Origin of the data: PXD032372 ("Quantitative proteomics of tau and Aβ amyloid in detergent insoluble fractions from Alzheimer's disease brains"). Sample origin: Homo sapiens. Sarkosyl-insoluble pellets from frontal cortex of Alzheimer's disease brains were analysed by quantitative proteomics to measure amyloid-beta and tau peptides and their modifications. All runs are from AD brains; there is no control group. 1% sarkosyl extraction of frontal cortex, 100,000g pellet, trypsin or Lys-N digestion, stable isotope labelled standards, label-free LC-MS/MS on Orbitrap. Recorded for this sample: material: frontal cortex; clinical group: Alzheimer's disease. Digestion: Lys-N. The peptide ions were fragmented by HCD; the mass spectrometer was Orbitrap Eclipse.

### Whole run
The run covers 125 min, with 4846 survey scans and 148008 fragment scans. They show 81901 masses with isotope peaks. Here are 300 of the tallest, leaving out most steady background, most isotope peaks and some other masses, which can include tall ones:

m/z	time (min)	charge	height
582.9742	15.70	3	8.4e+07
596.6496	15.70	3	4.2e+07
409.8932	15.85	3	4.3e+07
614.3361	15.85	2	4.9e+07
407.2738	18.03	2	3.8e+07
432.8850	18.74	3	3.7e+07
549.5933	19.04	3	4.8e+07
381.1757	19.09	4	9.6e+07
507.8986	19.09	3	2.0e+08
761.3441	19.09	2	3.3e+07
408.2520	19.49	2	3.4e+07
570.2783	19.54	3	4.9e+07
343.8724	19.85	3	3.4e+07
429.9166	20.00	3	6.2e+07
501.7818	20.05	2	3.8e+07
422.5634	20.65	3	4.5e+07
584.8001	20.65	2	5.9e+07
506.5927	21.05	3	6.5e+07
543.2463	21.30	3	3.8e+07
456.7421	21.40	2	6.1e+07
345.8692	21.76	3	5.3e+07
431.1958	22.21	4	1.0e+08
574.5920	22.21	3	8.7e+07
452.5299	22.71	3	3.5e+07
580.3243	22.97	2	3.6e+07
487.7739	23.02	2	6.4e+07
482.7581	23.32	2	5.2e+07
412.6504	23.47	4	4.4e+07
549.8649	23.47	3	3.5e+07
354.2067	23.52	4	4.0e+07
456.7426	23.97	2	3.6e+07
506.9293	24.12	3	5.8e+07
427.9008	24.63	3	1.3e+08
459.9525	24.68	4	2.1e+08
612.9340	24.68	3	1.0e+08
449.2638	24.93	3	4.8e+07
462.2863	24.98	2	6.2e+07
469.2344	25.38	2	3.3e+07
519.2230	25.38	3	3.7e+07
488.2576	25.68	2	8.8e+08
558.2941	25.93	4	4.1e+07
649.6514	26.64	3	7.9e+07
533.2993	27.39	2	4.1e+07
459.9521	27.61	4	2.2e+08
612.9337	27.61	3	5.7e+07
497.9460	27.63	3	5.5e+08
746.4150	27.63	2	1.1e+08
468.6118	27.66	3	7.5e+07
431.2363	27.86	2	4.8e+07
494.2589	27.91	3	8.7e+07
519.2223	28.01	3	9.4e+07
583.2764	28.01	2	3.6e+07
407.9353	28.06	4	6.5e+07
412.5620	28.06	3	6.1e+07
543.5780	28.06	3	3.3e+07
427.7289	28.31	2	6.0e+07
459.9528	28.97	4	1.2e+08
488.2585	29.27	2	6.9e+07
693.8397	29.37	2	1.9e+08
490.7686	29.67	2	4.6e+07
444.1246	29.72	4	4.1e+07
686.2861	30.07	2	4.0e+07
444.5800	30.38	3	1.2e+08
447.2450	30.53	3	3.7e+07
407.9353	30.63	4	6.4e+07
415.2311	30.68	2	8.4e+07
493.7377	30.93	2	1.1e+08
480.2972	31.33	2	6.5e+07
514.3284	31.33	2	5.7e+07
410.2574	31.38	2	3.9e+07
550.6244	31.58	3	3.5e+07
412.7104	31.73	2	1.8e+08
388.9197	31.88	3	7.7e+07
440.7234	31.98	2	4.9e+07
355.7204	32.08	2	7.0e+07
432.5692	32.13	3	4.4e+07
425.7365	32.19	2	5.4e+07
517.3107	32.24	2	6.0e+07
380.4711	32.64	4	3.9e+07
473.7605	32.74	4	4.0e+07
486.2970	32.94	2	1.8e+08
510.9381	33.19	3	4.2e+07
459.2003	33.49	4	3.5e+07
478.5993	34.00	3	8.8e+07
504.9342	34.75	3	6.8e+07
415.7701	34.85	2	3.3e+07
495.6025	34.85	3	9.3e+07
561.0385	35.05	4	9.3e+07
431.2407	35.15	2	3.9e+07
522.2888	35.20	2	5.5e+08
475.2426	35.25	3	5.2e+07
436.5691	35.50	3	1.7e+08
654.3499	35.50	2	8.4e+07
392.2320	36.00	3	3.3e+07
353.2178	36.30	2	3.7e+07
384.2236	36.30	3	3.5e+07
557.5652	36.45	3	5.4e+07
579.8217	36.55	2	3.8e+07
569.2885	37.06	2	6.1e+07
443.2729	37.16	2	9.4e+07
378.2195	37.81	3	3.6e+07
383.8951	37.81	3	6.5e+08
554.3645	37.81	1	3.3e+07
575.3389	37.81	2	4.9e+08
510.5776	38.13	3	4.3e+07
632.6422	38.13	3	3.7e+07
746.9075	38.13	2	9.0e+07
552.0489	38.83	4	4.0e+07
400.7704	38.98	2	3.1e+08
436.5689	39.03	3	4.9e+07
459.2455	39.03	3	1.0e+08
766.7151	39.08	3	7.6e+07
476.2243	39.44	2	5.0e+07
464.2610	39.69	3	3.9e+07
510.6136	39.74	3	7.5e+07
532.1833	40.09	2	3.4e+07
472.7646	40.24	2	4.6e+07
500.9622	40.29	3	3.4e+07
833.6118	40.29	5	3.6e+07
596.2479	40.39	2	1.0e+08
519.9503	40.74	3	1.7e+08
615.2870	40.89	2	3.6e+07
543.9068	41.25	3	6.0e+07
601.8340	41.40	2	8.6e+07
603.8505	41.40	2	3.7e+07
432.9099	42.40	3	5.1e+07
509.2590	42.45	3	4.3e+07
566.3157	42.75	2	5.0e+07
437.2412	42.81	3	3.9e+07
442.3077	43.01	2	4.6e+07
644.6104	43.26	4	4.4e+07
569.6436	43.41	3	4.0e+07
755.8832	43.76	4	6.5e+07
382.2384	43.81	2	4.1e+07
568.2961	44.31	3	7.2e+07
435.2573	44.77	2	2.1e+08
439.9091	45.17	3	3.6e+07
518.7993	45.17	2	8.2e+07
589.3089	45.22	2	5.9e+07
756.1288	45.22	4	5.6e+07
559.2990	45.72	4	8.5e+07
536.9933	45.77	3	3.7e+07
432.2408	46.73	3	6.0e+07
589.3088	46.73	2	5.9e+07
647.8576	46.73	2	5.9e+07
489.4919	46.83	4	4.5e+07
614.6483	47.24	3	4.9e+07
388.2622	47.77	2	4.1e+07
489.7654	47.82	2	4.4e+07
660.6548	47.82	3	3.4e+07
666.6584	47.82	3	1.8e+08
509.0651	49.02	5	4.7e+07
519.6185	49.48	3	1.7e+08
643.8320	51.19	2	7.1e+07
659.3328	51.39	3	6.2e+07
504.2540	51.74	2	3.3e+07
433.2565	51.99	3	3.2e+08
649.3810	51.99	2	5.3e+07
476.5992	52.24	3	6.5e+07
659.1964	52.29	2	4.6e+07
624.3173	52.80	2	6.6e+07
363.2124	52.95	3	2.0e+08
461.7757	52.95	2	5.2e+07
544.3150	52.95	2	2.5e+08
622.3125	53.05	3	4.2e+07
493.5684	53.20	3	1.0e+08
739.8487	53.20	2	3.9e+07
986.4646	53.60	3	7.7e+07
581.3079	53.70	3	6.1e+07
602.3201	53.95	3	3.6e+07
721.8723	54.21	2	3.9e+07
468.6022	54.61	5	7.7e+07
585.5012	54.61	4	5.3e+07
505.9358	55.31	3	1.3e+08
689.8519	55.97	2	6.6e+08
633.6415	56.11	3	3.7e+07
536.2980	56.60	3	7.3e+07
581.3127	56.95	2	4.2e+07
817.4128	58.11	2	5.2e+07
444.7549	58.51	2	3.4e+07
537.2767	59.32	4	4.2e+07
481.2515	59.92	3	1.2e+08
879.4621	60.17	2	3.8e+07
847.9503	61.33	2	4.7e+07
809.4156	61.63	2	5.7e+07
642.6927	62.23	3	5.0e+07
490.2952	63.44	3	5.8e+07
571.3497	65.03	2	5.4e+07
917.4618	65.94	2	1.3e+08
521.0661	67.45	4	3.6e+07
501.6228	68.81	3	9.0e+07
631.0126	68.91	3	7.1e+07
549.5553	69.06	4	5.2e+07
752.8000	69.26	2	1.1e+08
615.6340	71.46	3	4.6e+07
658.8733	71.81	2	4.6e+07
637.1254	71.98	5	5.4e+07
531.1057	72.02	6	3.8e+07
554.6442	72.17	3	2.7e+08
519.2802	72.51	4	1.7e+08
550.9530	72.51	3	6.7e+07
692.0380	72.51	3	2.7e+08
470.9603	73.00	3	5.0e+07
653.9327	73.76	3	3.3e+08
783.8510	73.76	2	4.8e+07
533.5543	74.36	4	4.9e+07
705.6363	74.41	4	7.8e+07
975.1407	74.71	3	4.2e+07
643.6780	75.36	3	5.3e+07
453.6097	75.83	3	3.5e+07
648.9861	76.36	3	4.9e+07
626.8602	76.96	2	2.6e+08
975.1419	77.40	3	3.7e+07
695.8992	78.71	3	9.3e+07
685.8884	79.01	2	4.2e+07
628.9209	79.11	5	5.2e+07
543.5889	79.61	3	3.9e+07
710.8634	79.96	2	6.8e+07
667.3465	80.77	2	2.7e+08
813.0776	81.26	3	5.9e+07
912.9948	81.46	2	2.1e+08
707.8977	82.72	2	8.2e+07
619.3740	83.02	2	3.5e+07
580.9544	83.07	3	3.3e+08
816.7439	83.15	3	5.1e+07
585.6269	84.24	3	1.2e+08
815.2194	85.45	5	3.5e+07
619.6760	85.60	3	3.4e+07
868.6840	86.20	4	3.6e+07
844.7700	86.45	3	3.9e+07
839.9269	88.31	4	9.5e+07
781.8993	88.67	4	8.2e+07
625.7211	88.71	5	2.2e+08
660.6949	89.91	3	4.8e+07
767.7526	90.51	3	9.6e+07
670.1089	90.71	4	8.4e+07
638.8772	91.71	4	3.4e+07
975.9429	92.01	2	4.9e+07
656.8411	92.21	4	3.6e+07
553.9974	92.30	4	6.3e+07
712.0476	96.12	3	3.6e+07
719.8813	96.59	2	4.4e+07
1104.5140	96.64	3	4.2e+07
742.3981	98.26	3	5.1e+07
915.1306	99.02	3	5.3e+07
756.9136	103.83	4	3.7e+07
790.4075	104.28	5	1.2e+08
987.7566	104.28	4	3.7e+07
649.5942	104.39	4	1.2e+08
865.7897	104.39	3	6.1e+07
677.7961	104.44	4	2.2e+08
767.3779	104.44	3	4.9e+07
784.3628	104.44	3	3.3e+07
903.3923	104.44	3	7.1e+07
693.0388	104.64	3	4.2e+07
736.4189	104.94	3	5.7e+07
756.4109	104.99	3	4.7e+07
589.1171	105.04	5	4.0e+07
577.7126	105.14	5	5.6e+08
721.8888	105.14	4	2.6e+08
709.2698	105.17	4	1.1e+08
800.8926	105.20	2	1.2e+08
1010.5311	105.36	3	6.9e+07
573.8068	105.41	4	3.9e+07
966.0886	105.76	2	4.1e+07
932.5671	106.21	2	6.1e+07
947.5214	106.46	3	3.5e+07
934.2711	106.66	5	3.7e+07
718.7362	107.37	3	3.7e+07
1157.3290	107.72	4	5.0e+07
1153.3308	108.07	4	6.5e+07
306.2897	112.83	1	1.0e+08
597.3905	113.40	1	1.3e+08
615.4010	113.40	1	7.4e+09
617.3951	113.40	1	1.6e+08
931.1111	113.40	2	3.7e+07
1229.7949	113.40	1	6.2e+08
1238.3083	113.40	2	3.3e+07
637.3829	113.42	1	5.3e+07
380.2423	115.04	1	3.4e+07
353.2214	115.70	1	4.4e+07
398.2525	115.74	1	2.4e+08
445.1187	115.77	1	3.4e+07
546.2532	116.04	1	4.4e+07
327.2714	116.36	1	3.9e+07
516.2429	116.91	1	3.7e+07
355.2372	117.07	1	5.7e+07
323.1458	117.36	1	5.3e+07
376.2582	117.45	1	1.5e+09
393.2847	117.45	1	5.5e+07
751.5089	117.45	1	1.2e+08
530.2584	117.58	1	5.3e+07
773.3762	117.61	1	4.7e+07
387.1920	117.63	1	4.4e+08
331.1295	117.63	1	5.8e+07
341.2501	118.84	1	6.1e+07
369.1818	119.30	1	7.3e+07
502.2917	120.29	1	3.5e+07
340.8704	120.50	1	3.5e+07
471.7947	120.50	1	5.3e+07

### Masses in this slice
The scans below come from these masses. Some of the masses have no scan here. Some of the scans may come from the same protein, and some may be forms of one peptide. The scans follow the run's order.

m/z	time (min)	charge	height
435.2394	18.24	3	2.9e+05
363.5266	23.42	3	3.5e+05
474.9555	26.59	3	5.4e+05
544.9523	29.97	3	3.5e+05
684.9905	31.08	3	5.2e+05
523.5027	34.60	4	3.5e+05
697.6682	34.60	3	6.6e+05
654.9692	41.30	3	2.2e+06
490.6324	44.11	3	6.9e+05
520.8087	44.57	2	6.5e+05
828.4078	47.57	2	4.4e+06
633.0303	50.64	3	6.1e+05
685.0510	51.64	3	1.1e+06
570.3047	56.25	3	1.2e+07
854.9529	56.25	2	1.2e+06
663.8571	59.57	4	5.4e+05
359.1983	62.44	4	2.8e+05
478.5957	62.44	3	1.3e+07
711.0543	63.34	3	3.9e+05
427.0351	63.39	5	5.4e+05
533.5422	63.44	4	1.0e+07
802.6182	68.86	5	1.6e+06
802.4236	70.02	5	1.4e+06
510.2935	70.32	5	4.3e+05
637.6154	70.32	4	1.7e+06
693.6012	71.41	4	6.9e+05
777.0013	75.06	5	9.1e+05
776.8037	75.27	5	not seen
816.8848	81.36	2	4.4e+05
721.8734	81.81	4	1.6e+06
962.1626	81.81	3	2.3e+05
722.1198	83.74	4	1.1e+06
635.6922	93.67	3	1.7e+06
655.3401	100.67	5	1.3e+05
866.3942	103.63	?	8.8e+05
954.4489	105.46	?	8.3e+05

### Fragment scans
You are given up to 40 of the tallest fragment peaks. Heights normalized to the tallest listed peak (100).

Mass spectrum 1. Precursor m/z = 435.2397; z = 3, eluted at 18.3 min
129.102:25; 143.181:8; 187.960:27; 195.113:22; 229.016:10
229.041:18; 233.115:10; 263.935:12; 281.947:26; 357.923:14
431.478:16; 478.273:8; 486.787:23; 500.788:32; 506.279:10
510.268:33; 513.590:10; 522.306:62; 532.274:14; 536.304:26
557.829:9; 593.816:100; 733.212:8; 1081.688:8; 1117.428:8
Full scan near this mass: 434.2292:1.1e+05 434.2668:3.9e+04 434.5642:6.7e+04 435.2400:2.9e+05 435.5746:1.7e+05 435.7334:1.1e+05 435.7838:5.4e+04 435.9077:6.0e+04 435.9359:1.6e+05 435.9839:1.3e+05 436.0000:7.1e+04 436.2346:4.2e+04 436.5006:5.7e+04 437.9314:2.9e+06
Ions assigned:
y2: 233.12
y11++: 510.27
b10++: 500.79
b11++: 536.30
b12++: 593.82
Proposed peptide: KRGSVRGTSAADV (good, 90%)

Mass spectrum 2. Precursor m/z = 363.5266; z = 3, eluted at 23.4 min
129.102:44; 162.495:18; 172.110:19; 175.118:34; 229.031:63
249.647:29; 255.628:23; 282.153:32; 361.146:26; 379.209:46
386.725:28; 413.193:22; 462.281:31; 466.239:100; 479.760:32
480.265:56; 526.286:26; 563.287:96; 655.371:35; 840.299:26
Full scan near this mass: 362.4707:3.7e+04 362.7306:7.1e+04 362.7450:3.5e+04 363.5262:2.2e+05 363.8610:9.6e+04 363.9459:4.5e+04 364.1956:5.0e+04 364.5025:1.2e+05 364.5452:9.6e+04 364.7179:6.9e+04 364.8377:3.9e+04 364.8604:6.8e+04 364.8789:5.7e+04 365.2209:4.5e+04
Ions assigned:
y1: 175.12
y3: 379.21
y4: 466.24
y5: 563.29
y5++: 282.15
b3: 413.19
b4: 526.29
b4-CH4SO: 462.28
Proposed peptide: KHM[Oxidation]LPSGFR (firm, 99%)

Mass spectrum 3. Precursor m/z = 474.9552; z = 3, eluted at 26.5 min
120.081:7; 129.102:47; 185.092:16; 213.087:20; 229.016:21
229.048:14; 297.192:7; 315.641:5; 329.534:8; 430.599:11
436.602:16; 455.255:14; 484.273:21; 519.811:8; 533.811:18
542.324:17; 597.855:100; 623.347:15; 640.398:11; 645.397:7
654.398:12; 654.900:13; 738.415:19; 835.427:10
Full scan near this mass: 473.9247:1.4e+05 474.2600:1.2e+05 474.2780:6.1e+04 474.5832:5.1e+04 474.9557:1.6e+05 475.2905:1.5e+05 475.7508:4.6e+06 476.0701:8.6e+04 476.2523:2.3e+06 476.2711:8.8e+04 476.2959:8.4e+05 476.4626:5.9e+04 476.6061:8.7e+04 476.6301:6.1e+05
Ions assigned:
b9++: 484.27
b10++: 533.81
b11++: 597.86
b12++: 654.40
b12-H2O++: 645.40
b12++ M+1: 654.90
Proposed peptide: KRGRPAATEVKIP (good, 90%)

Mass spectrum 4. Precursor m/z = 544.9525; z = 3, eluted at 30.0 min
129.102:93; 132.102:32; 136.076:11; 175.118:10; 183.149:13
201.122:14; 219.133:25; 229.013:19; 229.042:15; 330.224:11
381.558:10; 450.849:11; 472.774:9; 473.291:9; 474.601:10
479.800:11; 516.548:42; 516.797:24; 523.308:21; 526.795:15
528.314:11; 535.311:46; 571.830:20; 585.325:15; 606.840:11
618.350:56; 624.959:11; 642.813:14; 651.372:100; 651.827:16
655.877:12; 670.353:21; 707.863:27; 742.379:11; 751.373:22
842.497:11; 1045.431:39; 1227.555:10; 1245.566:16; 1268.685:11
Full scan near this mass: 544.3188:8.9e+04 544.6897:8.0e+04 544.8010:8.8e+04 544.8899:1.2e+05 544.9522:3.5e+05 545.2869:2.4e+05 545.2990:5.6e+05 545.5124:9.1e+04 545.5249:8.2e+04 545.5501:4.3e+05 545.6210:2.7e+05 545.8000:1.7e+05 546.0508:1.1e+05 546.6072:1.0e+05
Ions assigned:
y1: 132.10
y2: 219.13
b2++: 129.10
b5: 528.31
b12++: 707.86
b13++: 751.37
y2-H2O: 201.12
b13-H2O++: 742.38
Proposed peptide: KKPSSEERETEISL (good, 90%)

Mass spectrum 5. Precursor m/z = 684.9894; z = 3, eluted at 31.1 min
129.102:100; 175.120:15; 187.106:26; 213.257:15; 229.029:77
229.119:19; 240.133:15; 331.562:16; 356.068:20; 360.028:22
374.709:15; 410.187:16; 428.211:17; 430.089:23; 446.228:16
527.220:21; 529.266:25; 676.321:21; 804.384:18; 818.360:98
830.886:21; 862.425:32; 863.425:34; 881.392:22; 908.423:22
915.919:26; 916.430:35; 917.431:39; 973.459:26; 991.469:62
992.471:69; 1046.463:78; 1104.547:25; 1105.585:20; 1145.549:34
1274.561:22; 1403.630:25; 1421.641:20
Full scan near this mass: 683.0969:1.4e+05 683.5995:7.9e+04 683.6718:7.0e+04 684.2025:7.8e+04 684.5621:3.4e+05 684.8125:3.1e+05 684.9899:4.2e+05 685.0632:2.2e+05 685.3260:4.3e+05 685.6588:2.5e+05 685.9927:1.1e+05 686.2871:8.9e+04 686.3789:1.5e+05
Ions assigned:
y8: 908.42
b5: 529.27
b8: 818.36
b9: 917.43
b10: 1046.46
b11: 1145.55
b12: 1274.56
b13: 1403.63
b15++: 830.89
y2-H2O: 187.11
b2-NH3: 240.13
b17-H2O++: 915.92
b17-NH3++: 916.43
Proposed peptide: KQSNASSDVEVEEKETSVS (good, 90%)

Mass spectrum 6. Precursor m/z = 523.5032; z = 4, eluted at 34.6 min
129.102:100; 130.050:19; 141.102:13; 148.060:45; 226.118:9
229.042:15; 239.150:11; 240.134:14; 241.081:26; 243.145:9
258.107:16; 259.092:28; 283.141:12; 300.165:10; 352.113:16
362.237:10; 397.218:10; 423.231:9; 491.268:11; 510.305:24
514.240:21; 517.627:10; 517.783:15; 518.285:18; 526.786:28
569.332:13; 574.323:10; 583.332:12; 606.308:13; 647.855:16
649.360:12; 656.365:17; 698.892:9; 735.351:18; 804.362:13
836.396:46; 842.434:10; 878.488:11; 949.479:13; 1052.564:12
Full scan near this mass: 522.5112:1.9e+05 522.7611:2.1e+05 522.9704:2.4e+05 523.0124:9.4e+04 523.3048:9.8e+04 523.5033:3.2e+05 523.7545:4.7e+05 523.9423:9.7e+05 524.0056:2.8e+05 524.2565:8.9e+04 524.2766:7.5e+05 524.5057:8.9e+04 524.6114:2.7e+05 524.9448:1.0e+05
Ions assigned:
y3: 362.24
y5: 606.31
y6: 735.35
y7: 836.40
y8: 949.48
b4: 514.24
y1-H2O: 129.10
b2-H2O: 239.15
b2-NH3: 240.13
Proposed peptide: KQPC[Carbamidomethyl]PSESDIITEEDKSK (good, 90%)

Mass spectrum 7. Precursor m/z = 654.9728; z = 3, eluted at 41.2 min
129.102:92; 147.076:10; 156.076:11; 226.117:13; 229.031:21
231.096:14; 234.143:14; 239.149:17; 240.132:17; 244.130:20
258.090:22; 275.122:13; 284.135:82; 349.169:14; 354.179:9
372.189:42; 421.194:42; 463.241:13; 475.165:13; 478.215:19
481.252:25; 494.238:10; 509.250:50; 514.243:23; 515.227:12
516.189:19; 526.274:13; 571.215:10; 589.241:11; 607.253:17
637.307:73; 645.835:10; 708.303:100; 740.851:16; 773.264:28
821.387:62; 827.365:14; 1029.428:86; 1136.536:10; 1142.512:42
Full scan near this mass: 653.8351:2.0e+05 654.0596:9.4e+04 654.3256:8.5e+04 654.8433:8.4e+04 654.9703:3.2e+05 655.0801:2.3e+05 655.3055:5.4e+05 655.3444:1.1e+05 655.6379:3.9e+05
Against scan 6, this peptide measures about 128.09 Da lighter. Recurring here: that scan's b4. Moved by the same mass: that scan's y3 to 234.14 (y2 here), y5 to 478.22 (y4 here), y6 to 607.25 (y5 here), y7 to 708.30 (y6 here), y8 to 821.39 (y7 here).
Ions assigned:
y2: 234.14
y3: 349.17
y4: 478.22
y5: 607.25
y6: 708.30
y7: 821.39
y10: 1136.54
b4: 514.24
b7: 827.37
b9: 1029.43
b9++: 515.23
b10: 1142.51
y4-NH3++: 231.10
y5-H2O: 589.24
b2-H2O: 239.15
b2-NH3: 240.13
int QP: 226.12
int DK: 244.13
int PC[Carbamidomethyl]: 258.09
int TEED: 475.17
int PSESD: 516.19
int PC[Carbamidomethyl]PSE: 571.22
Proposed peptide: KQPC[Carbamidomethyl]PSESDIITEEDKS (firm, 99%)

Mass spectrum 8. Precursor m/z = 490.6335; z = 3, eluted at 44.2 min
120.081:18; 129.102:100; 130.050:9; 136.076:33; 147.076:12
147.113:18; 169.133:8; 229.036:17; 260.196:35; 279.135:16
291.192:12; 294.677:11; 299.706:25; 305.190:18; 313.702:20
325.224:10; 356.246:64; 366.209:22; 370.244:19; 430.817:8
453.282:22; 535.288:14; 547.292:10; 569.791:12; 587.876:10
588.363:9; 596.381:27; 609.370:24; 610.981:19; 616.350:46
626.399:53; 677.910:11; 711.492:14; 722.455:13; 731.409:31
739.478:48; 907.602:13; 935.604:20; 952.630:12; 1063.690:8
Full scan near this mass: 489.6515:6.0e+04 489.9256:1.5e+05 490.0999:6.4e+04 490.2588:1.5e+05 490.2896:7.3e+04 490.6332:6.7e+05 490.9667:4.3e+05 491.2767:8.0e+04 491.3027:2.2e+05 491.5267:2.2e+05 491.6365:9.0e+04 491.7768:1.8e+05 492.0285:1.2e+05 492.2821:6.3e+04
Ions assigned:
y2: 279.14
y4: 535.29
y6: 731.41
y6++: 366.21
b5: 626.40
b5++: 313.70
b6: 739.48
b6++: 370.24
b8: 935.60
b9: 1063.69
b10++: 596.38
b11++: 677.91
b5-NH3: 609.37
b5-NH3++: 305.19
b6-NH3: 722.46
b10-NH3++: 587.88
a6: 711.49
a8: 907.60
int PVK: 325.22
int PVKQ: 453.28
imm. Y: 136.08
Proposed peptide: KERVLIPVKQYP (firm, 99%)

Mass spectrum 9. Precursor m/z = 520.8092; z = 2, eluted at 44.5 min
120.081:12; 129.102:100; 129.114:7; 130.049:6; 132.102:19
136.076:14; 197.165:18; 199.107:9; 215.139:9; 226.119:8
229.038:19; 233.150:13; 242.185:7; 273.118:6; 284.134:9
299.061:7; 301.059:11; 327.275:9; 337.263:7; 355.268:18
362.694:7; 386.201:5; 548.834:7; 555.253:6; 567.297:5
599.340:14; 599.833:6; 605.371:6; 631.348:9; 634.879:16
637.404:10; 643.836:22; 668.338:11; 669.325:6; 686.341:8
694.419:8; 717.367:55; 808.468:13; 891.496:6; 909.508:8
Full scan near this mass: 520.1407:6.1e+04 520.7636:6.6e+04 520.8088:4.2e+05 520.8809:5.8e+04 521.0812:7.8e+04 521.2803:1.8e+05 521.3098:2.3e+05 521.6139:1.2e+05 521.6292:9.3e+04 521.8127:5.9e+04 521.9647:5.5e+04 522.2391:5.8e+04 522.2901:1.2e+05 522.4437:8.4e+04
Ions assigned:
y1: 132.10
y2: 233.15
y7: 686.34
b2: 242.19
b3: 355.27
b6: 637.40
b7: 694.42
b8: 808.47
b9: 909.51
y2-H2O: 215.14
y4-H2O: 386.20
y7-H2O: 668.34
y7-NH3: 669.33
b3-H2O: 337.26
b9-H2O: 891.50
a3: 327.28
int GNT: 273.12
Proposed peptide: KILGPQGNTI (firm, 99%)

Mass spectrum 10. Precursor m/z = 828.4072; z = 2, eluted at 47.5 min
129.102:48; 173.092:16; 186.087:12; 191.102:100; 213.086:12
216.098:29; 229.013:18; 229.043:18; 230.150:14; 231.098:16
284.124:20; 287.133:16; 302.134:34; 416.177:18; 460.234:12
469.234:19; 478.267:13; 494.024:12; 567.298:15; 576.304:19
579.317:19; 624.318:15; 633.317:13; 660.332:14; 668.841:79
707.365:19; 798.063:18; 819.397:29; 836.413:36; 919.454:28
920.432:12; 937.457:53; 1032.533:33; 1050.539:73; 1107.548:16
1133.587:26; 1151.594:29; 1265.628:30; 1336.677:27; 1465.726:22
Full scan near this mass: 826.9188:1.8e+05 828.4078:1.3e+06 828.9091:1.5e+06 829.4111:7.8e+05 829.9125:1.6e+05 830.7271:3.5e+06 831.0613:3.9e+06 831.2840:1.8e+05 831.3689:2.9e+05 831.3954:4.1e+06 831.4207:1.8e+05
Ions assigned:
y2: 191.10
b2: 230.15
b4: 478.27
b5: 579.32
b6: 707.37
b7: 836.41
b8: 937.46
b8++: 469.23
b9: 1050.54
b10: 1151.59
b10++: 576.30
b11: 1265.63
b11++: 633.32
b12: 1336.68
b12++: 668.84
b13: 1465.73
y2-H2O: 173.09
y3-H2O: 302.13
b8-H2O: 919.45
b8-NH3: 920.43
b8-H2O++: 460.23
b9-H2O: 1032.53
b10-H2O: 1133.59
b10-H2O++: 567.30
b11-H2O++: 624.32
b12-NH3++: 660.33
parent-H2O++: 819.40
int NA: 186.09
int ET-H2O: 213.09
int TN: 216.10
int ET: 231.10
int TNA: 287.13
int TNAE: 416.18
Proposed peptide: KTFTTQETITNAETA (firm, 99%)

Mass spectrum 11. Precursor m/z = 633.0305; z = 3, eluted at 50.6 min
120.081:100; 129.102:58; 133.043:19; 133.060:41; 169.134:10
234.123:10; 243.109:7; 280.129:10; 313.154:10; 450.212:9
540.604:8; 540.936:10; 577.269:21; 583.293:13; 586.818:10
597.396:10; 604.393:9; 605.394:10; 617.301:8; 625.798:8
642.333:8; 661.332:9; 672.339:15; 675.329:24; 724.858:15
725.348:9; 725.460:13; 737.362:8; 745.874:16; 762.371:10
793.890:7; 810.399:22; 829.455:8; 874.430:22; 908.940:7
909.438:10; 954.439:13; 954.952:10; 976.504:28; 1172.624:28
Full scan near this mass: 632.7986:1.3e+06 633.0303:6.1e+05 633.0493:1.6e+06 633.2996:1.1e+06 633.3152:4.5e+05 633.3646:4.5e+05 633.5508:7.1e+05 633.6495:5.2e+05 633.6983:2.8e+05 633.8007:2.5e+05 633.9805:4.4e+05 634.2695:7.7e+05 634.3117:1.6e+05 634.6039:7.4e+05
Ions assigned:
y6: 762.37
y8: 976.50
y10: 1172.62
y10++: 586.82
b5: 597.40
b6: 725.46
y11-NH3++: 642.33
Proposed peptide: KELLLQPVTISRNEKE (good, 90%)

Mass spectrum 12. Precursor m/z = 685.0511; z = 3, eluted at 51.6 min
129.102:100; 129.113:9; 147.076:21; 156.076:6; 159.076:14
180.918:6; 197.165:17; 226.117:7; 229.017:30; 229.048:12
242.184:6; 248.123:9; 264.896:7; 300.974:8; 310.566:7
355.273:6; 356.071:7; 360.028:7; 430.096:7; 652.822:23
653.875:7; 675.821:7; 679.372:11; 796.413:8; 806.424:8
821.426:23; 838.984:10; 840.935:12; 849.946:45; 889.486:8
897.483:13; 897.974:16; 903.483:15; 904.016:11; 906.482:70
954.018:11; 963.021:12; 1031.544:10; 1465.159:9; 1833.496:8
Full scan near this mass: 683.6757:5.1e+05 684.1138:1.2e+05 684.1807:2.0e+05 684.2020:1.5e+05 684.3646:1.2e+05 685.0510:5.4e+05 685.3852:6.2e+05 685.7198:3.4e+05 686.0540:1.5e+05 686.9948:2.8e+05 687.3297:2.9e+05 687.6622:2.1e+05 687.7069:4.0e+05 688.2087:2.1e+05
Ions assigned:
y2: 147.08
y3: 248.12
y9: 1031.54
y15++: 821.43
y16++: 849.95
y17++: 906.48
y18++: 963.02
b2: 242.18
b3: 355.27
b15++: 838.98
y16-H2O++: 840.94
y17-H2O++: 897.48
y17-NH3++: 897.97
y18-H2O++: 954.02
parent-NH3+++: 679.37
int TG: 159.08
int PQ: 226.12
imm. R: 129.11
Proposed peptide: KILGPQGNTIKRLQEETGA (good, 90%)

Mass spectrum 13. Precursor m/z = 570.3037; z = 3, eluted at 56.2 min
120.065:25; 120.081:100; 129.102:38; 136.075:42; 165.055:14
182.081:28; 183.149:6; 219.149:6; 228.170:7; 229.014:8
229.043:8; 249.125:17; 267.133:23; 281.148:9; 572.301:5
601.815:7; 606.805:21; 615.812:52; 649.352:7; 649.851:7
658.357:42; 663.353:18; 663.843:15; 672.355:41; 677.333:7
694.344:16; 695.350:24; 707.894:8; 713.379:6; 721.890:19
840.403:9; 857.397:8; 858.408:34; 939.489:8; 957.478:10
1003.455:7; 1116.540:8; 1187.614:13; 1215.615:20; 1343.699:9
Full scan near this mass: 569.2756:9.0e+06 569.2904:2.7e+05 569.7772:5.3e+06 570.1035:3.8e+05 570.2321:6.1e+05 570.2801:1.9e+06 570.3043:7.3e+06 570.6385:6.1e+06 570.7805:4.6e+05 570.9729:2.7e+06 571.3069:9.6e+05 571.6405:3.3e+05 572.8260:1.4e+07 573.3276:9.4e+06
Ions assigned:
y1: 120.07
y2: 267.13
b2: 228.17
b10++: 572.30
b11++: 615.81
b12: 1343.70
b12++: 672.36
b13++: 721.89
y2-H2O: 249.13
y11-H2O: 1187.61
b11-H2O++: 606.81
b12-H2O++: 663.35
b12-NH3++: 663.84
b13-NH3++: 713.38
imm. F: 120.08
Proposed peptide: KVFEGNRPTNSIVFT (good, 90%)

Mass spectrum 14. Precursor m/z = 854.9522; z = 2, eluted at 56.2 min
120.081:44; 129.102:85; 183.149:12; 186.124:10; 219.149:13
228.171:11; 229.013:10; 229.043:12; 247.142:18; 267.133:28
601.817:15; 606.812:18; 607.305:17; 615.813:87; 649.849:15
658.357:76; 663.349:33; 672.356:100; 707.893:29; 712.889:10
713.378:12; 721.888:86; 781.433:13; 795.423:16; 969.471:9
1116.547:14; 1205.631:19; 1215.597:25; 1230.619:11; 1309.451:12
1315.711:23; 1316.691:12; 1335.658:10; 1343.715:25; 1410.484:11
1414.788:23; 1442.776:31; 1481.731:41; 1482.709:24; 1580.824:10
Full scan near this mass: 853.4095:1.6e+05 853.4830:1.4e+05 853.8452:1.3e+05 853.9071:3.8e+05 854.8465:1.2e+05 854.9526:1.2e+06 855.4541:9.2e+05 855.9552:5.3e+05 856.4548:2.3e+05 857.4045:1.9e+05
Same neutral mass as scan 13, at another charge and at about the same time. Shared peaks include scan 13's b2, b11++, b12, b12++, b13++ and y2.
Ions assigned:
y2: 267.13
y11: 1205.63
y13: 1481.73
y14: 1580.82
b2: 228.17
b11: 1230.62
b11++: 615.81
b12: 1343.72
b12++: 672.36
b13: 1442.78
b13++: 721.89
b14++: 795.42
b11-H2O++: 606.81
b11-NH3++: 607.31
b12-H2O++: 663.35
b13-H2O++: 712.89
b13-NH3++: 713.38
a12: 1315.71
int VF-CO: 219.15
int VF: 247.14
imm. F: 120.08
Proposed peptide: KVFEGNRPTNSIVFT (firm, 99%)

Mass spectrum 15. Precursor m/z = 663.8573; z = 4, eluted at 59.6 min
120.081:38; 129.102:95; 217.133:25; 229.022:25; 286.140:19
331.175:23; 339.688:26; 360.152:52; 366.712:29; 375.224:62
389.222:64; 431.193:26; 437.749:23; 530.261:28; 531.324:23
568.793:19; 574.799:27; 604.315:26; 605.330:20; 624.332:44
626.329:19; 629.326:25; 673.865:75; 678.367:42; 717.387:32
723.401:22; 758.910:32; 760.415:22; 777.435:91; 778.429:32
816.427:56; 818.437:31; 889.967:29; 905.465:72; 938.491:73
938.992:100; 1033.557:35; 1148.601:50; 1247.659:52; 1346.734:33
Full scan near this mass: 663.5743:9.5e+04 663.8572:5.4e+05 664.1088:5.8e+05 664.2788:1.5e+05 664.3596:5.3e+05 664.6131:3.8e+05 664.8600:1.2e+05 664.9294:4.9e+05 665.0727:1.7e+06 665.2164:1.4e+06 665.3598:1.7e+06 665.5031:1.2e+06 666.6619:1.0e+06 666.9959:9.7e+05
Ions assigned:
y5: 531.32
y7: 717.39
y8: 818.44
y9: 905.47
y10: 1033.56
y11: 1148.60
y11++: 574.80
y12: 1247.66
y12++: 624.33
y13: 1346.73
y13++: 673.87
y14++: 723.40
y16++: 816.43
y17++: 889.97
y18++: 938.49
b6: 678.37
b6++: 339.69
b7: 777.44
b7++: 389.22
b8++: 437.75
b10++: 568.79
b11++: 604.32
b6-NH3++: 331.18
b7-NH3: 760.42
int DAV: 286.14
int PFD: 360.15
int PFDA: 431.19
int PFDAV: 530.26
int PFDAVV: 629.33
imm. F: 120.08
y18++ M+1: 938.99
Proposed peptide: KIHGQNVPFDAVVVDKSTGEGVIRS (firm, 99%)

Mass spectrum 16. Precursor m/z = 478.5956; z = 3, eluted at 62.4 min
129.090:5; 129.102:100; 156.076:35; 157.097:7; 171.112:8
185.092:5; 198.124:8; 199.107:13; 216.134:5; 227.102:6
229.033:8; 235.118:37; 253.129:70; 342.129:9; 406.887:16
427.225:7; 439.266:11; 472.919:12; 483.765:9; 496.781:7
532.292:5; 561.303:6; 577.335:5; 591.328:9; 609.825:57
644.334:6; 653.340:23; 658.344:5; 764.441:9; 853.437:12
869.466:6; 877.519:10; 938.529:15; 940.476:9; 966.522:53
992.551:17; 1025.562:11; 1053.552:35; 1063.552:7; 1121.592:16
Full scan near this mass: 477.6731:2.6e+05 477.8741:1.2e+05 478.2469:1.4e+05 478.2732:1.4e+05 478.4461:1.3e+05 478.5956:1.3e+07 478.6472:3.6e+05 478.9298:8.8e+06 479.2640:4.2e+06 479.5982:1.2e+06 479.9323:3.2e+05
Ions assigned:
y1: 156.08
y2: 253.13
y6: 764.44
y7: 877.52
y7++: 439.27
y8: 992.55
y8++: 496.78
y9: 1121.59
y9++: 561.30
y10++: 609.83
y10+++: 406.89
y11++: 653.34
b2: 216.13
b3++: 157.10
b10++: 591.33
y2-H2O: 235.12
y11-H2O++: 644.33
b2-H2O: 198.12
b2-NH3: 199.11
parent-NH3+++: 472.92
int SP: 185.09
int PE: 227.10
int PED: 342.13
Proposed peptide: KSPEDLERLLPH (firm, 99%)

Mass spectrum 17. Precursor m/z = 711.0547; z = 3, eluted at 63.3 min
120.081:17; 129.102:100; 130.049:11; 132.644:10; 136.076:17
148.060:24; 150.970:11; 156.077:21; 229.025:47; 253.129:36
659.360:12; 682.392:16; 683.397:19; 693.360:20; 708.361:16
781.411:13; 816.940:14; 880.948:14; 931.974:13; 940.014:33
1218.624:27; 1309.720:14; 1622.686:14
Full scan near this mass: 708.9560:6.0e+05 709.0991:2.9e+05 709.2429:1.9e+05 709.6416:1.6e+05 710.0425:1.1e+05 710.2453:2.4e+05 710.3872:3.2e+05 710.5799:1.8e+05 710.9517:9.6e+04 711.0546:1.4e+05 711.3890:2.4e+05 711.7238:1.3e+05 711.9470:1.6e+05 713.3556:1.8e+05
Compared with scan 16, this peptide measures about 697.38 Da heavier. The peaks in common include that scan's y1 and y2. Moved by the same mass, divided by the ion's charge: scan 16's b10++ to 940.01 (b17++ here).
Ions assigned:
y1: 156.08
y2: 253.13
y10: 1218.62
y14++: 781.41
y15++: 816.94
b17++: 940.01
Proposed peptide: KELQAAGKSPEDLERLLPH (good, 90%)

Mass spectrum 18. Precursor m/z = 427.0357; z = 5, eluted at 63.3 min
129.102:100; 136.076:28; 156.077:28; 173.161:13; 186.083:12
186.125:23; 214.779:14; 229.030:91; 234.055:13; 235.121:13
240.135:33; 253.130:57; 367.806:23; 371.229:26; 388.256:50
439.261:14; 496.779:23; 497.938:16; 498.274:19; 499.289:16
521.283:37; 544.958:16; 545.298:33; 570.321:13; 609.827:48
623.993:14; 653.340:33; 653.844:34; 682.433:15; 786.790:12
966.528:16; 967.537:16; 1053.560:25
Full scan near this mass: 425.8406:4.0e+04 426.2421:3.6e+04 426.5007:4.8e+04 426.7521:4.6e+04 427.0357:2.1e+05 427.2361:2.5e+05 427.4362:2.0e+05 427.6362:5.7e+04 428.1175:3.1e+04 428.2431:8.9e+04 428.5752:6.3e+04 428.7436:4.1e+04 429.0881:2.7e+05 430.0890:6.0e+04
Against scan 16, this peptide measures about 697.38 Da heavier. Shared peaks include scan 16's y1, y2, y7++, y8++, y10++ and y11++.
Ions assigned:
y1: 156.08
y2: 253.13
y7++: 439.26
y8++: 496.78
y10++: 609.83
y11++: 653.34
y14+++: 521.28
y15+++: 544.96
b3: 371.23
b4: 499.29
b5: 570.32
y2-H2O: 235.12
b2-H2O: 240.14
y11++ M+1: 653.84
Proposed peptide: KELQAAGKSPEDLERLLPH (firm, 99%)

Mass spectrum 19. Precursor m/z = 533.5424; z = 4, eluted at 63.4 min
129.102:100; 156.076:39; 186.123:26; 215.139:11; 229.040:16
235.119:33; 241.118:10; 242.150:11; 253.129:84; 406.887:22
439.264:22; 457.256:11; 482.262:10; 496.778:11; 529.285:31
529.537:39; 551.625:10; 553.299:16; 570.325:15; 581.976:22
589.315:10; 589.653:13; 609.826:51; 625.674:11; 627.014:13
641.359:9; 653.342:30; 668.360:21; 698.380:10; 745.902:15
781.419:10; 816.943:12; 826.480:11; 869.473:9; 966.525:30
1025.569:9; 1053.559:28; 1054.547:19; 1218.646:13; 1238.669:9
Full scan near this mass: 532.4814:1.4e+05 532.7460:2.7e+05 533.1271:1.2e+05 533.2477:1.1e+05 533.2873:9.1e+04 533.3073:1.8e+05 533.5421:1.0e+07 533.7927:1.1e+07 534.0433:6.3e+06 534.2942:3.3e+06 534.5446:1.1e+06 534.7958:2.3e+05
Same neutral mass as scan 18, at another charge and at about the same time. Recurring here: scan 18's b5, y1, y2, y7++, y8++, y10++ and y11++.
Ions assigned:
y1: 156.08
y2: 253.13
y7++: 439.26
y8++: 496.78
y10: 1218.65
y10++: 609.83
y10+++: 406.89
y11++: 653.34
y13++: 745.90
y14++: 781.42
y15++: 816.94
y18+++: 668.36
b5: 570.33
b6: 641.36
b7: 698.38
b8: 826.48
b9++: 457.26
b15+++: 551.63
b16+++: 589.32
b17+++: 627.01
y2-H2O: 235.12
b2-NH3: 241.12
b4-NH3: 482.26
b5-NH3: 553.30
parent-NH3++++: 529.29
int GK: 186.12
int LQ: 242.15
parent-NH3++++ M+1: 529.54
b16+++ M+1: 589.65
Proposed peptide: KELQAAGKSPEDLERLLPH (firm, 99%)

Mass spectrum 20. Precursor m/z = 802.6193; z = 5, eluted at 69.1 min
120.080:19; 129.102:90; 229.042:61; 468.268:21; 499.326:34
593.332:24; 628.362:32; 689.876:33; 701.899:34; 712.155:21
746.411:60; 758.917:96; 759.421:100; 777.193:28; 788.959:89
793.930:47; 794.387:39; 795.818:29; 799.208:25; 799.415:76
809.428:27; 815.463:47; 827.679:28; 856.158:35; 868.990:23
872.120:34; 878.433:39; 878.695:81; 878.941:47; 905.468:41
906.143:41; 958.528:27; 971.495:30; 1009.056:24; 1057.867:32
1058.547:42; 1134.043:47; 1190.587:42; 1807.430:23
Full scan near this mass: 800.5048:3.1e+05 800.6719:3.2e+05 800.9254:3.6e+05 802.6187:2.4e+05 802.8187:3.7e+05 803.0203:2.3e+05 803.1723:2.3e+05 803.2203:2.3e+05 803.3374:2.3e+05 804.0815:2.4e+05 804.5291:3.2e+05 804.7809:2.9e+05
Ions assigned:
y10++: 628.36
y11++: 701.90
y11+++: 468.27
y12++: 758.92
y13++: 815.46
y21+++: 809.43
y23+++: 872.12
y26+++: 971.50
y29+++: 1057.87
b2++: 129.10
b4: 499.33
b22++: 1134.04
b23++: 1190.59
b13-NH3++: 689.88
parent-NH3^5: 799.21
imm. F: 120.08
y12++ M+1: 759.42
parent-NH3^5 M+1: 799.42
Proposed peptide: KKIEPELDGSAQVTSHDASTN[Deamidated]GLINFIKQQREARVQ (fair, 75%); KKIEPELDGSAQ[Deamidated]VTSHDASTNGLINFIKQQREARVQ (speculative, 5%); something unlisted (speculative, 20%)

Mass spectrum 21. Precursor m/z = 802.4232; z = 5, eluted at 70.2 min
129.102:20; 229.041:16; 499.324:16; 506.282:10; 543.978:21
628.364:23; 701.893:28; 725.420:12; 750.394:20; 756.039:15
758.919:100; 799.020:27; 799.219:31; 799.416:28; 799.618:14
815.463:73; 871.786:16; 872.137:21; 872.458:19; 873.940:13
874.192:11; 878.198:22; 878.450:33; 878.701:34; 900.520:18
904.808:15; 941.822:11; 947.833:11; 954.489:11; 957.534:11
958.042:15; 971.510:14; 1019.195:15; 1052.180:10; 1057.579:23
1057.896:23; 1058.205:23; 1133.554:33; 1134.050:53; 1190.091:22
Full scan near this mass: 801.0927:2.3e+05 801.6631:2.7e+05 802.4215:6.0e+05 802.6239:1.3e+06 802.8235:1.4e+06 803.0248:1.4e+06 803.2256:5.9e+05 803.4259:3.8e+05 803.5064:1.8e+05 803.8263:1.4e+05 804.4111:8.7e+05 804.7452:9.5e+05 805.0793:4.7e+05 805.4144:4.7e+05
Ions assigned:
y10++: 628.36
y11++: 701.89
y12++: 758.92
y12+++: 506.28
y13++: 815.46
y13+++: 543.98
y15++: 900.52
y16++: 957.53
y23+++: 871.79
y24+++: 904.81
y28+++: 1019.20
b2++: 129.10
b4: 499.32
b6: 725.42
b22++: 1133.55
b22+++: 756.04
b23++: 1190.09
parent-NH3^5: 799.02
parent-NH3^5 M+1: 799.22
parent-NH3^5 M+2: 799.42
parent-NH3^5 M+3: 799.62
y16++ M+1: 958.04
b22++ M+1: 1134.05
Proposed peptide: KKIEPELDGSAQVTSHDASTNGLINFIKQQREARVQ (good, 90%)

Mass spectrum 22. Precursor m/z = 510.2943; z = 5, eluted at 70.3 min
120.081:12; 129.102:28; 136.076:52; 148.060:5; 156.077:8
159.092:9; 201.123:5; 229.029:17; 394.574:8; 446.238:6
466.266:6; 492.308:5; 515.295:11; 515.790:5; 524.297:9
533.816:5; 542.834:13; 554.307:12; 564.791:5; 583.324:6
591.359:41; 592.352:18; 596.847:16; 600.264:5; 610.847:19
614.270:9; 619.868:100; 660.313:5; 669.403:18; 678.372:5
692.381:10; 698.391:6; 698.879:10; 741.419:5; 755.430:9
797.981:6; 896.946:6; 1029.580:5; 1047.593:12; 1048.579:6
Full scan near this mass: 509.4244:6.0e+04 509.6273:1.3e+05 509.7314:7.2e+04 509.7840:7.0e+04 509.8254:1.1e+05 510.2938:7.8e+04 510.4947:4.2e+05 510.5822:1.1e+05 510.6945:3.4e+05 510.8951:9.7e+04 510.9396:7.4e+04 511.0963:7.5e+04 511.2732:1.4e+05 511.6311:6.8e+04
Ions assigned:
y8++: 492.31
y9++: 542.83
y10++: 591.36
y10+++: 394.57
y11++: 619.87
y12++: 669.40
b10: 1047.59
b10++: 524.30
b10-H2O: 1029.58
b10-H2O++: 515.30
imm. Y: 136.08
Proposed peptide: KVKYVDLGGSYVGPTQNRILRLA (good, 90%)

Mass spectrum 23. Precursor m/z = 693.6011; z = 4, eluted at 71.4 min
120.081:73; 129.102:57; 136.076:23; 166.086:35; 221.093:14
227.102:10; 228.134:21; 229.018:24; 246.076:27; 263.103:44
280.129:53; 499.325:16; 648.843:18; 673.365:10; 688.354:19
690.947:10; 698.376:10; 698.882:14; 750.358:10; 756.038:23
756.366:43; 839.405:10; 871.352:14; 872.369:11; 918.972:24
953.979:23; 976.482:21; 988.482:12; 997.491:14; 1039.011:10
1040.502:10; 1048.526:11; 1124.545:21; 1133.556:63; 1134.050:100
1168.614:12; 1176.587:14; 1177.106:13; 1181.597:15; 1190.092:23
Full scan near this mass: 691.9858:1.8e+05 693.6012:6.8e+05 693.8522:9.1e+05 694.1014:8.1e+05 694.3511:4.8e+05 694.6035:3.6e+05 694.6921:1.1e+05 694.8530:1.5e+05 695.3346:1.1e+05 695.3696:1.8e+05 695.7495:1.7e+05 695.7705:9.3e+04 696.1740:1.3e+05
Against scan 21, the neutral mass is about 1236.70 Da lighter. Shared peaks include that scan's b2++, b4, b22++, b22+++ and b23++.
Ions assigned:
y1: 166.09
y2: 280.13
b2++: 129.10
b4: 499.33
b11: 1168.61
b12++: 648.84
b13++: 698.38
b18++: 953.98
b19++: 997.49
b22++: 1133.56
b22+++: 756.04
b23++: 1190.09
y2-NH3: 263.10
b19-H2O++: 988.48
b20-H2O++: 1039.01
b22-H2O++: 1124.55
int EP: 227.10
int QV: 228.13
imm. F: 120.08
b13++ M+1: 698.88
b22+++ M+1: 756.37
b22++ M+1: 1134.05
Proposed peptide: KKIEPELDGSAQVTSHDASTNGLINF (good, 90%)

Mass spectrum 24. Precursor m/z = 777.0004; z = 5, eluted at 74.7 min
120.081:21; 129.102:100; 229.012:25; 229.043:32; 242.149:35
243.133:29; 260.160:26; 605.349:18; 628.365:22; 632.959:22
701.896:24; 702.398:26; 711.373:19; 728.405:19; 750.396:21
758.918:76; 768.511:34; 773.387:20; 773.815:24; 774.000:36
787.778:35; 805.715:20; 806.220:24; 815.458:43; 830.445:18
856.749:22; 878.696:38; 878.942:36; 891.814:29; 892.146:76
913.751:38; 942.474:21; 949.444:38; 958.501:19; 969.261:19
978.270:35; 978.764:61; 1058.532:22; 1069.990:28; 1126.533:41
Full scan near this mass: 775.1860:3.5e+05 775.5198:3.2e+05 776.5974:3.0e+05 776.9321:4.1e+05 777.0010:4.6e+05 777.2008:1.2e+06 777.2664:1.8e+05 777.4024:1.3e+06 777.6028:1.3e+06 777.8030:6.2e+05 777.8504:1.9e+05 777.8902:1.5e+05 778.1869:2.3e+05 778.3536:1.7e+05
Relative to scan 21, the neutral mass is about 127.11 Da lighter. Shared peaks include scan 21's y10++, y11++, y12++ and y13++. Shifted by that mass, divided by the ion's charge: that scan's b22++ to 1069.99 (b21++ here), b23++ to 1126.53 (b22++ here).
Ions assigned:
y10++: 628.37
y11++: 701.90
y12++: 758.92
y13++: 815.46
b21++: 1069.99
b22++: 1126.53
imm. F: 120.08
y11++ M+1: 702.40
Proposed peptide: KIEPELDGSAQVTSHDASTN[Deamidated]GLINFIKQQREARVQ (tentative, 50%); something unlisted (tentative, 50%)

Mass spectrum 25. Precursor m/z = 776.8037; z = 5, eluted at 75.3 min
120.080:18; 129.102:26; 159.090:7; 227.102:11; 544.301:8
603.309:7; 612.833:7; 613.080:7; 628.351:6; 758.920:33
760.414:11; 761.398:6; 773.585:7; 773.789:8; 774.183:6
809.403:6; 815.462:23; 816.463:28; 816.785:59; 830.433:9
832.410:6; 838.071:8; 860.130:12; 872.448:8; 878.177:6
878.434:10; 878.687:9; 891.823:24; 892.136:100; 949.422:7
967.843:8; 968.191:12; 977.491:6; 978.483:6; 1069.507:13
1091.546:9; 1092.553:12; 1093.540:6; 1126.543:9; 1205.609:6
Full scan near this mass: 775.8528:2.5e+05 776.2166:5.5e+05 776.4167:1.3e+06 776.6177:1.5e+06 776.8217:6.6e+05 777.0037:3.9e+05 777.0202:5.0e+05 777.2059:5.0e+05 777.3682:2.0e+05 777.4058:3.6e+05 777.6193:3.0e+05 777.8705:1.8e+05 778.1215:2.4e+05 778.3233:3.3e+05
Compared with scan 21, this peptide measures about 128.10 Da lighter. Shared peaks include that scan's y12++ and y13++. Moved by the same mass, divided by the ion's charge: that scan's b22++ to 1069.51 (b21++ here).
Ions assigned:
y12++: 758.92
y13++: 815.46
b21++: 1069.51
imm. F: 120.08
Proposed peptide: KIEPELDGSAQVTSHDASTNGLINFIKQQREARVQ (tentative, 60%); something unlisted (tentative, 40%)

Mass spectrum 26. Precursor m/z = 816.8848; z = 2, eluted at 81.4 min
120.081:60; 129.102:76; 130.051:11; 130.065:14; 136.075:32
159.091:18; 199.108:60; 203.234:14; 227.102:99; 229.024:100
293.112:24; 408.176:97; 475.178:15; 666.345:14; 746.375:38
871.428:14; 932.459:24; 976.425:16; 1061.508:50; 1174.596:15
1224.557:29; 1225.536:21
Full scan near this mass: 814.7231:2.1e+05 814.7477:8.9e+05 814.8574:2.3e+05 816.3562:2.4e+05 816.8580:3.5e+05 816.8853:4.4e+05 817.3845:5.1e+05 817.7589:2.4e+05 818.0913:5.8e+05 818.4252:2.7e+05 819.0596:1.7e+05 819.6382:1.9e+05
Ions assigned:
b7: 746.38
b8: 932.46
b9: 1061.51
b10: 1174.60
imm. F: 120.08
imm. W: 159.09
Proposed peptide: KGFNEGLWEIDNNP (good, 90%)

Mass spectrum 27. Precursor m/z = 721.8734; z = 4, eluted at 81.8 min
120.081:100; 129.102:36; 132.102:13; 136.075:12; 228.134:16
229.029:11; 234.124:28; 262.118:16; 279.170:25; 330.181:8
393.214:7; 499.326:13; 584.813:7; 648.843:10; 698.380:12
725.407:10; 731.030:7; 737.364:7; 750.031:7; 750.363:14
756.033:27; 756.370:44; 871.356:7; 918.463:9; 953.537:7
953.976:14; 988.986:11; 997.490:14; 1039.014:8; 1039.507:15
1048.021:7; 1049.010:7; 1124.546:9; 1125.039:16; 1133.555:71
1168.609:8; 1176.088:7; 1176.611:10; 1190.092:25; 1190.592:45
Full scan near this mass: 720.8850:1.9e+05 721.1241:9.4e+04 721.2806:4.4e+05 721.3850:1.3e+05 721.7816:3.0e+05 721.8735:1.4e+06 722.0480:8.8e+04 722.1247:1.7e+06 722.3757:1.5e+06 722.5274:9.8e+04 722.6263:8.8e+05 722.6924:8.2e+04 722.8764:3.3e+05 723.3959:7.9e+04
Compared with scan 23, this peptide measures about 113.09 Da heavier. Shared peaks include that scan's b11, b12++, b13++, b18++, b19++, b22++, b22+++ and b23++. Shifted by that mass: scan 23's y1 to 279.17 (y2 here), y2 to 393.21 (y3 here).
Ions assigned:
y1: 132.10
y2: 279.17
y3: 393.21
b2++: 129.10
b4: 499.33
b6: 725.41
b8: 953.54
b11: 1168.61
b11++: 584.81
b12++: 648.84
b13++: 698.38
b17++: 918.46
b18++: 953.98
b19++: 997.49
b20++: 1048.02
b22++: 1133.56
b22+++: 756.03
b23++: 1190.09
b19-NH3++: 988.99
b20-H2O++: 1039.01
b20-NH3++: 1039.51
b22-H2O++: 1124.55
b22-NH3++: 1125.04
int QV: 228.13
int NF-CO: 234.12
int NF: 262.12
imm. F: 120.08
b22+++ M+1: 756.37
b23++ M+1: 1190.59
Proposed peptide: KKIEPELDGSAQVTSHDASTNGLINFI (firm, 99%)

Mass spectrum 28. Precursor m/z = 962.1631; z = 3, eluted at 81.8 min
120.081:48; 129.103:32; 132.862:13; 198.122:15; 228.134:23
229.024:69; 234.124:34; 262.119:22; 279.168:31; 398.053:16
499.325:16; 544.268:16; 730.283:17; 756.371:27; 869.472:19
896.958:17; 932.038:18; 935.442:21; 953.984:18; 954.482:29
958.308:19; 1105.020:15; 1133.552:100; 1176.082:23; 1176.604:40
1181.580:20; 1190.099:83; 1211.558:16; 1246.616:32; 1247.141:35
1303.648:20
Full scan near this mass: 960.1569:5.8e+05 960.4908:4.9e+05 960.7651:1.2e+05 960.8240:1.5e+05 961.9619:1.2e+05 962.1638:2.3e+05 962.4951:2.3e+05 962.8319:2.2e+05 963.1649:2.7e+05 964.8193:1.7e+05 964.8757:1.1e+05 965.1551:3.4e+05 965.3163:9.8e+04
The same neutral mass as scan 27, in a different charge state and at about the same time. The peaks in common include scan 27's b2++, b4, b18++, b22++, b23++ and y2.
Ions assigned:
y2: 279.17
b2++: 129.10
b4: 499.33
b18++: 953.98
b21++: 1105.02
b22++: 1133.55
b23++: 1190.10
b24++: 1246.62
b25++: 1303.65
b23-NH3++: 1181.58
int QV: 228.13
int NF-CO: 234.12
int NF: 262.12
imm. F: 120.08
b18++ M+1: 954.48
Proposed peptide: KKIEPELDGSAQVTSHDASTNGLINFI (good, 90%)

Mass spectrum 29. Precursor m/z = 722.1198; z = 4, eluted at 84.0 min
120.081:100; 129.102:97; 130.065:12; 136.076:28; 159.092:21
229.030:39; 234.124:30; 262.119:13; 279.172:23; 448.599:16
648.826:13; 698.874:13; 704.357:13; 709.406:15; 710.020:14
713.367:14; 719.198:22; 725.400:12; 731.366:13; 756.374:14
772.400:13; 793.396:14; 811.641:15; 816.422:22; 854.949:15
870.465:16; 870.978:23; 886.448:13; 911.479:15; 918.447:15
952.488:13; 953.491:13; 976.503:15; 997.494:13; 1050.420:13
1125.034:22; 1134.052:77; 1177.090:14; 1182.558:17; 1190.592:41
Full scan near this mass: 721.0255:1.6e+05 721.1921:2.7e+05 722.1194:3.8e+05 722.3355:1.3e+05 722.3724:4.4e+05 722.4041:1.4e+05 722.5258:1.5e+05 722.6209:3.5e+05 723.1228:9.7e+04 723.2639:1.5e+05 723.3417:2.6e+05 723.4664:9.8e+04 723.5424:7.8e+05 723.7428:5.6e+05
Ions assigned:
y2: 279.17
b2++: 129.10
b17++: 918.45
b19++: 997.49
b22++: 1134.05
b22+++: 756.37
b23++: 1190.59
b22-H2O++: 1125.03
int NF-CO: 234.12
int NF: 262.12
imm. F: 120.08
Proposed peptide: KKIEPELDGSAQVTSHDASTN[Deamidated]GLINFI (tentative, 40%); KKIEPELDGSAQ[Deamidated]VTSHDASTNGLINFI (speculative, 15%); something unlisted (tentative, 45%)

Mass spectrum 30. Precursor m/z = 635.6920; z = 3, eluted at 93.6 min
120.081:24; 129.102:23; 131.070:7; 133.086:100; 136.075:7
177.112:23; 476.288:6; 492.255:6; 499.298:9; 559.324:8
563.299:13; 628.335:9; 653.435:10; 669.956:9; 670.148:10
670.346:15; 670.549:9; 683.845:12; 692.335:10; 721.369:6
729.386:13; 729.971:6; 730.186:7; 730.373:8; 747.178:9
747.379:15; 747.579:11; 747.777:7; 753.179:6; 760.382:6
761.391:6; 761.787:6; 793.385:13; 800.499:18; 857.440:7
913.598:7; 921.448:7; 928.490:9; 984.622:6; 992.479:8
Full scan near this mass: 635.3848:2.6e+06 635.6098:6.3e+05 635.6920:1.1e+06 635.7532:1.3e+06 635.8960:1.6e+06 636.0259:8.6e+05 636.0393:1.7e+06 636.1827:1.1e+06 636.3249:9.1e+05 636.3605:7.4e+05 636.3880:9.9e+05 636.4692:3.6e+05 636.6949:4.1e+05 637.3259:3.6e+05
Ions assigned:
y4: 492.26
y5: 563.30
y6: 692.34
y7: 793.39
y8: 921.45
y9: 992.48
y12++: 683.85
b6: 653.44
b7: 800.50
b8: 913.60
b9: 984.62
y5-CH4SO: 499.30
y7-CH4SO: 729.39
y8-CH4SO: 857.44
imm. F: 120.08
Proposed peptide: KILLANFLAQTEALM[Oxidation]RG (firm, 99%)

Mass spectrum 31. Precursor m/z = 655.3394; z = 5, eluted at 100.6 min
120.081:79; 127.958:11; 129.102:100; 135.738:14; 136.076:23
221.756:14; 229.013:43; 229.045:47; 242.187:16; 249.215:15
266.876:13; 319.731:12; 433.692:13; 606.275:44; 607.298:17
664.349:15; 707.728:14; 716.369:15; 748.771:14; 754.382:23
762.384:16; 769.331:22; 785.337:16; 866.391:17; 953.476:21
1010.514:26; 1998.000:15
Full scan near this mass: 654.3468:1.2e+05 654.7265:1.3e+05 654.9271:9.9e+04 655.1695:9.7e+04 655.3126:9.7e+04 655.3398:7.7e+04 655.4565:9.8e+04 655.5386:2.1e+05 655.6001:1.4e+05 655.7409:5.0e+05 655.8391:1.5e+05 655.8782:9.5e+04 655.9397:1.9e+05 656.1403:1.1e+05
Ions assigned:
y5: 606.28
y6: 769.33
y7: 866.39
y7++: 433.69
y13++: 762.38
b2: 242.19
b19+++: 716.37
imm. F: 120.08
imm. Y: 136.08
Proposed peptide: KLPIFFFGTHETAFLGPKDIFPYSENKE (tentative, 60%); something unlisted (tentative, 40%)

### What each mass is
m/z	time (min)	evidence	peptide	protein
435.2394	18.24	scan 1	KRGSVRGTSAADV	PITPNB
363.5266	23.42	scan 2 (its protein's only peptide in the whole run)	KHM[Oxidation]LPSGFR	RPL32 (rests on one peptide)
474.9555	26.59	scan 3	KRGRPAATEVKIP	PSIP1
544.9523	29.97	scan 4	KKPSSEERETEISL	PSIP1
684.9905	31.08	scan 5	KQSNASSDVEVEEKETSVS	PSIP1
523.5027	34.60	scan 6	KQPC[Carbamidomethyl]PSESDIITEEDKSK	PSIP1
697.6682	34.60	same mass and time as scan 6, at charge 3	KQPC[Carbamidomethyl]PSESDIITEEDKSK	PSIP1
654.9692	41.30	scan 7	KQPC[Carbamidomethyl]PSESDIITEEDKS	PSIP1
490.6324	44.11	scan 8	KERVLIPVKQYP	KHDRBS1
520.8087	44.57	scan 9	KILGPQGNTI	KHDRBS1
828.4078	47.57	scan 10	KTFTTQETITNAETA	GPI
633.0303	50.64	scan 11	KELLLQPVTISRNEKE	ARPC4
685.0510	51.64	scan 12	KILGPQGNTIKRLQEETGA	KHDRBS1
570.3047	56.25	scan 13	KVFEGNRPTNSIVFT	GPI
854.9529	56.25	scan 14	KVFEGNRPTNSIVFT	GPI
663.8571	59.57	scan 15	KIHGQNVPFDAVVVDKSTGEGVIRS	CLSTN1
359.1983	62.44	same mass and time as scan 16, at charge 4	KSPEDLERLLPH	GPI
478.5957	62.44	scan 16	KSPEDLERLLPH	GPI
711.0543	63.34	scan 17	KELQAAGKSPEDLERLLPH	GPI
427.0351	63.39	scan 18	KELQAAGKSPEDLERLLPH	GPI
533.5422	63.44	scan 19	KELQAAGKSPEDLERLLPH	GPI
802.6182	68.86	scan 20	KKIEPELDGSAQVTSHDASTN[Deamidated]GLINFIKQQREARVQ (site uncertain)	GPI
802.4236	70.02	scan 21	KKIEPELDGSAQVTSHDASTNGLINFIKQQREARVQ	GPI
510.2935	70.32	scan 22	KVKYVDLGGSYVGPTQNRILRLA	MAOB
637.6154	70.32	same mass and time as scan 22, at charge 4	KVKYVDLGGSYVGPTQNRILRLA	MAOB
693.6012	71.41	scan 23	KKIEPELDGSAQVTSHDASTNGLINF	GPI
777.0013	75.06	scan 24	KIEPELDGSAQVTSHDASTN[Deamidated]GLINFIKQQREARVQ (uncertain)	GPI, if the peptide is right
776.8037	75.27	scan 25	KIEPELDGSAQVTSHDASTNGLINFIKQQREARVQ (uncertain)	GPI, if the peptide is right
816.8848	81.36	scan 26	KGFNEGLWEIDNNP	PSIP1
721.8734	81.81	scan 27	KKIEPELDGSAQVTSHDASTNGLINFI	GPI
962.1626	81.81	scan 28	KKIEPELDGSAQVTSHDASTNGLINFI	GPI
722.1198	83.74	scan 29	KKIEPELDGSAQVTSHDASTN[Deamidated]GLINFI (only a guess)	GPI, if the peptide is right
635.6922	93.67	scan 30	KILLANFLAQTEALM[Oxidation]RG	GPI
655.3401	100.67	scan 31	KLPIFFFGTHETAFLGPKDIFPYSENKE (uncertain)	PSIP1, if the peptide is right
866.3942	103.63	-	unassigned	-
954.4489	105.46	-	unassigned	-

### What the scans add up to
- Scans 3, 4, 5, 6, 7 and 26: 6 peptides of PC4 and SFRS1-interacting protein (PSIP1, O75475). These scans cover residues 75-88, 100-118, 179-191, 201-218 and 510-523 of its 530 residues. Scan 31 may belong here too.
- Scans 8, 9 and 12: 3 peptides of KH domain-containing, RNA-binding, signal transduction-associated protein 1 (KHDRBS1, Q07666). These scans cover residues 157-168 and 175-193 of its 443 residues.
- Scans 10, 13, 14, 16, 17, 18, 19, 20, 21, 23, 27, 28 and 30: 8 peptides of Glucose-6-phosphate isomerase (GPI, P06744). These scans cover residues 211-225, 423-439, 447-480 and 523-558 of its 558 residues. Scans 24, 25 and 29 may belong here too.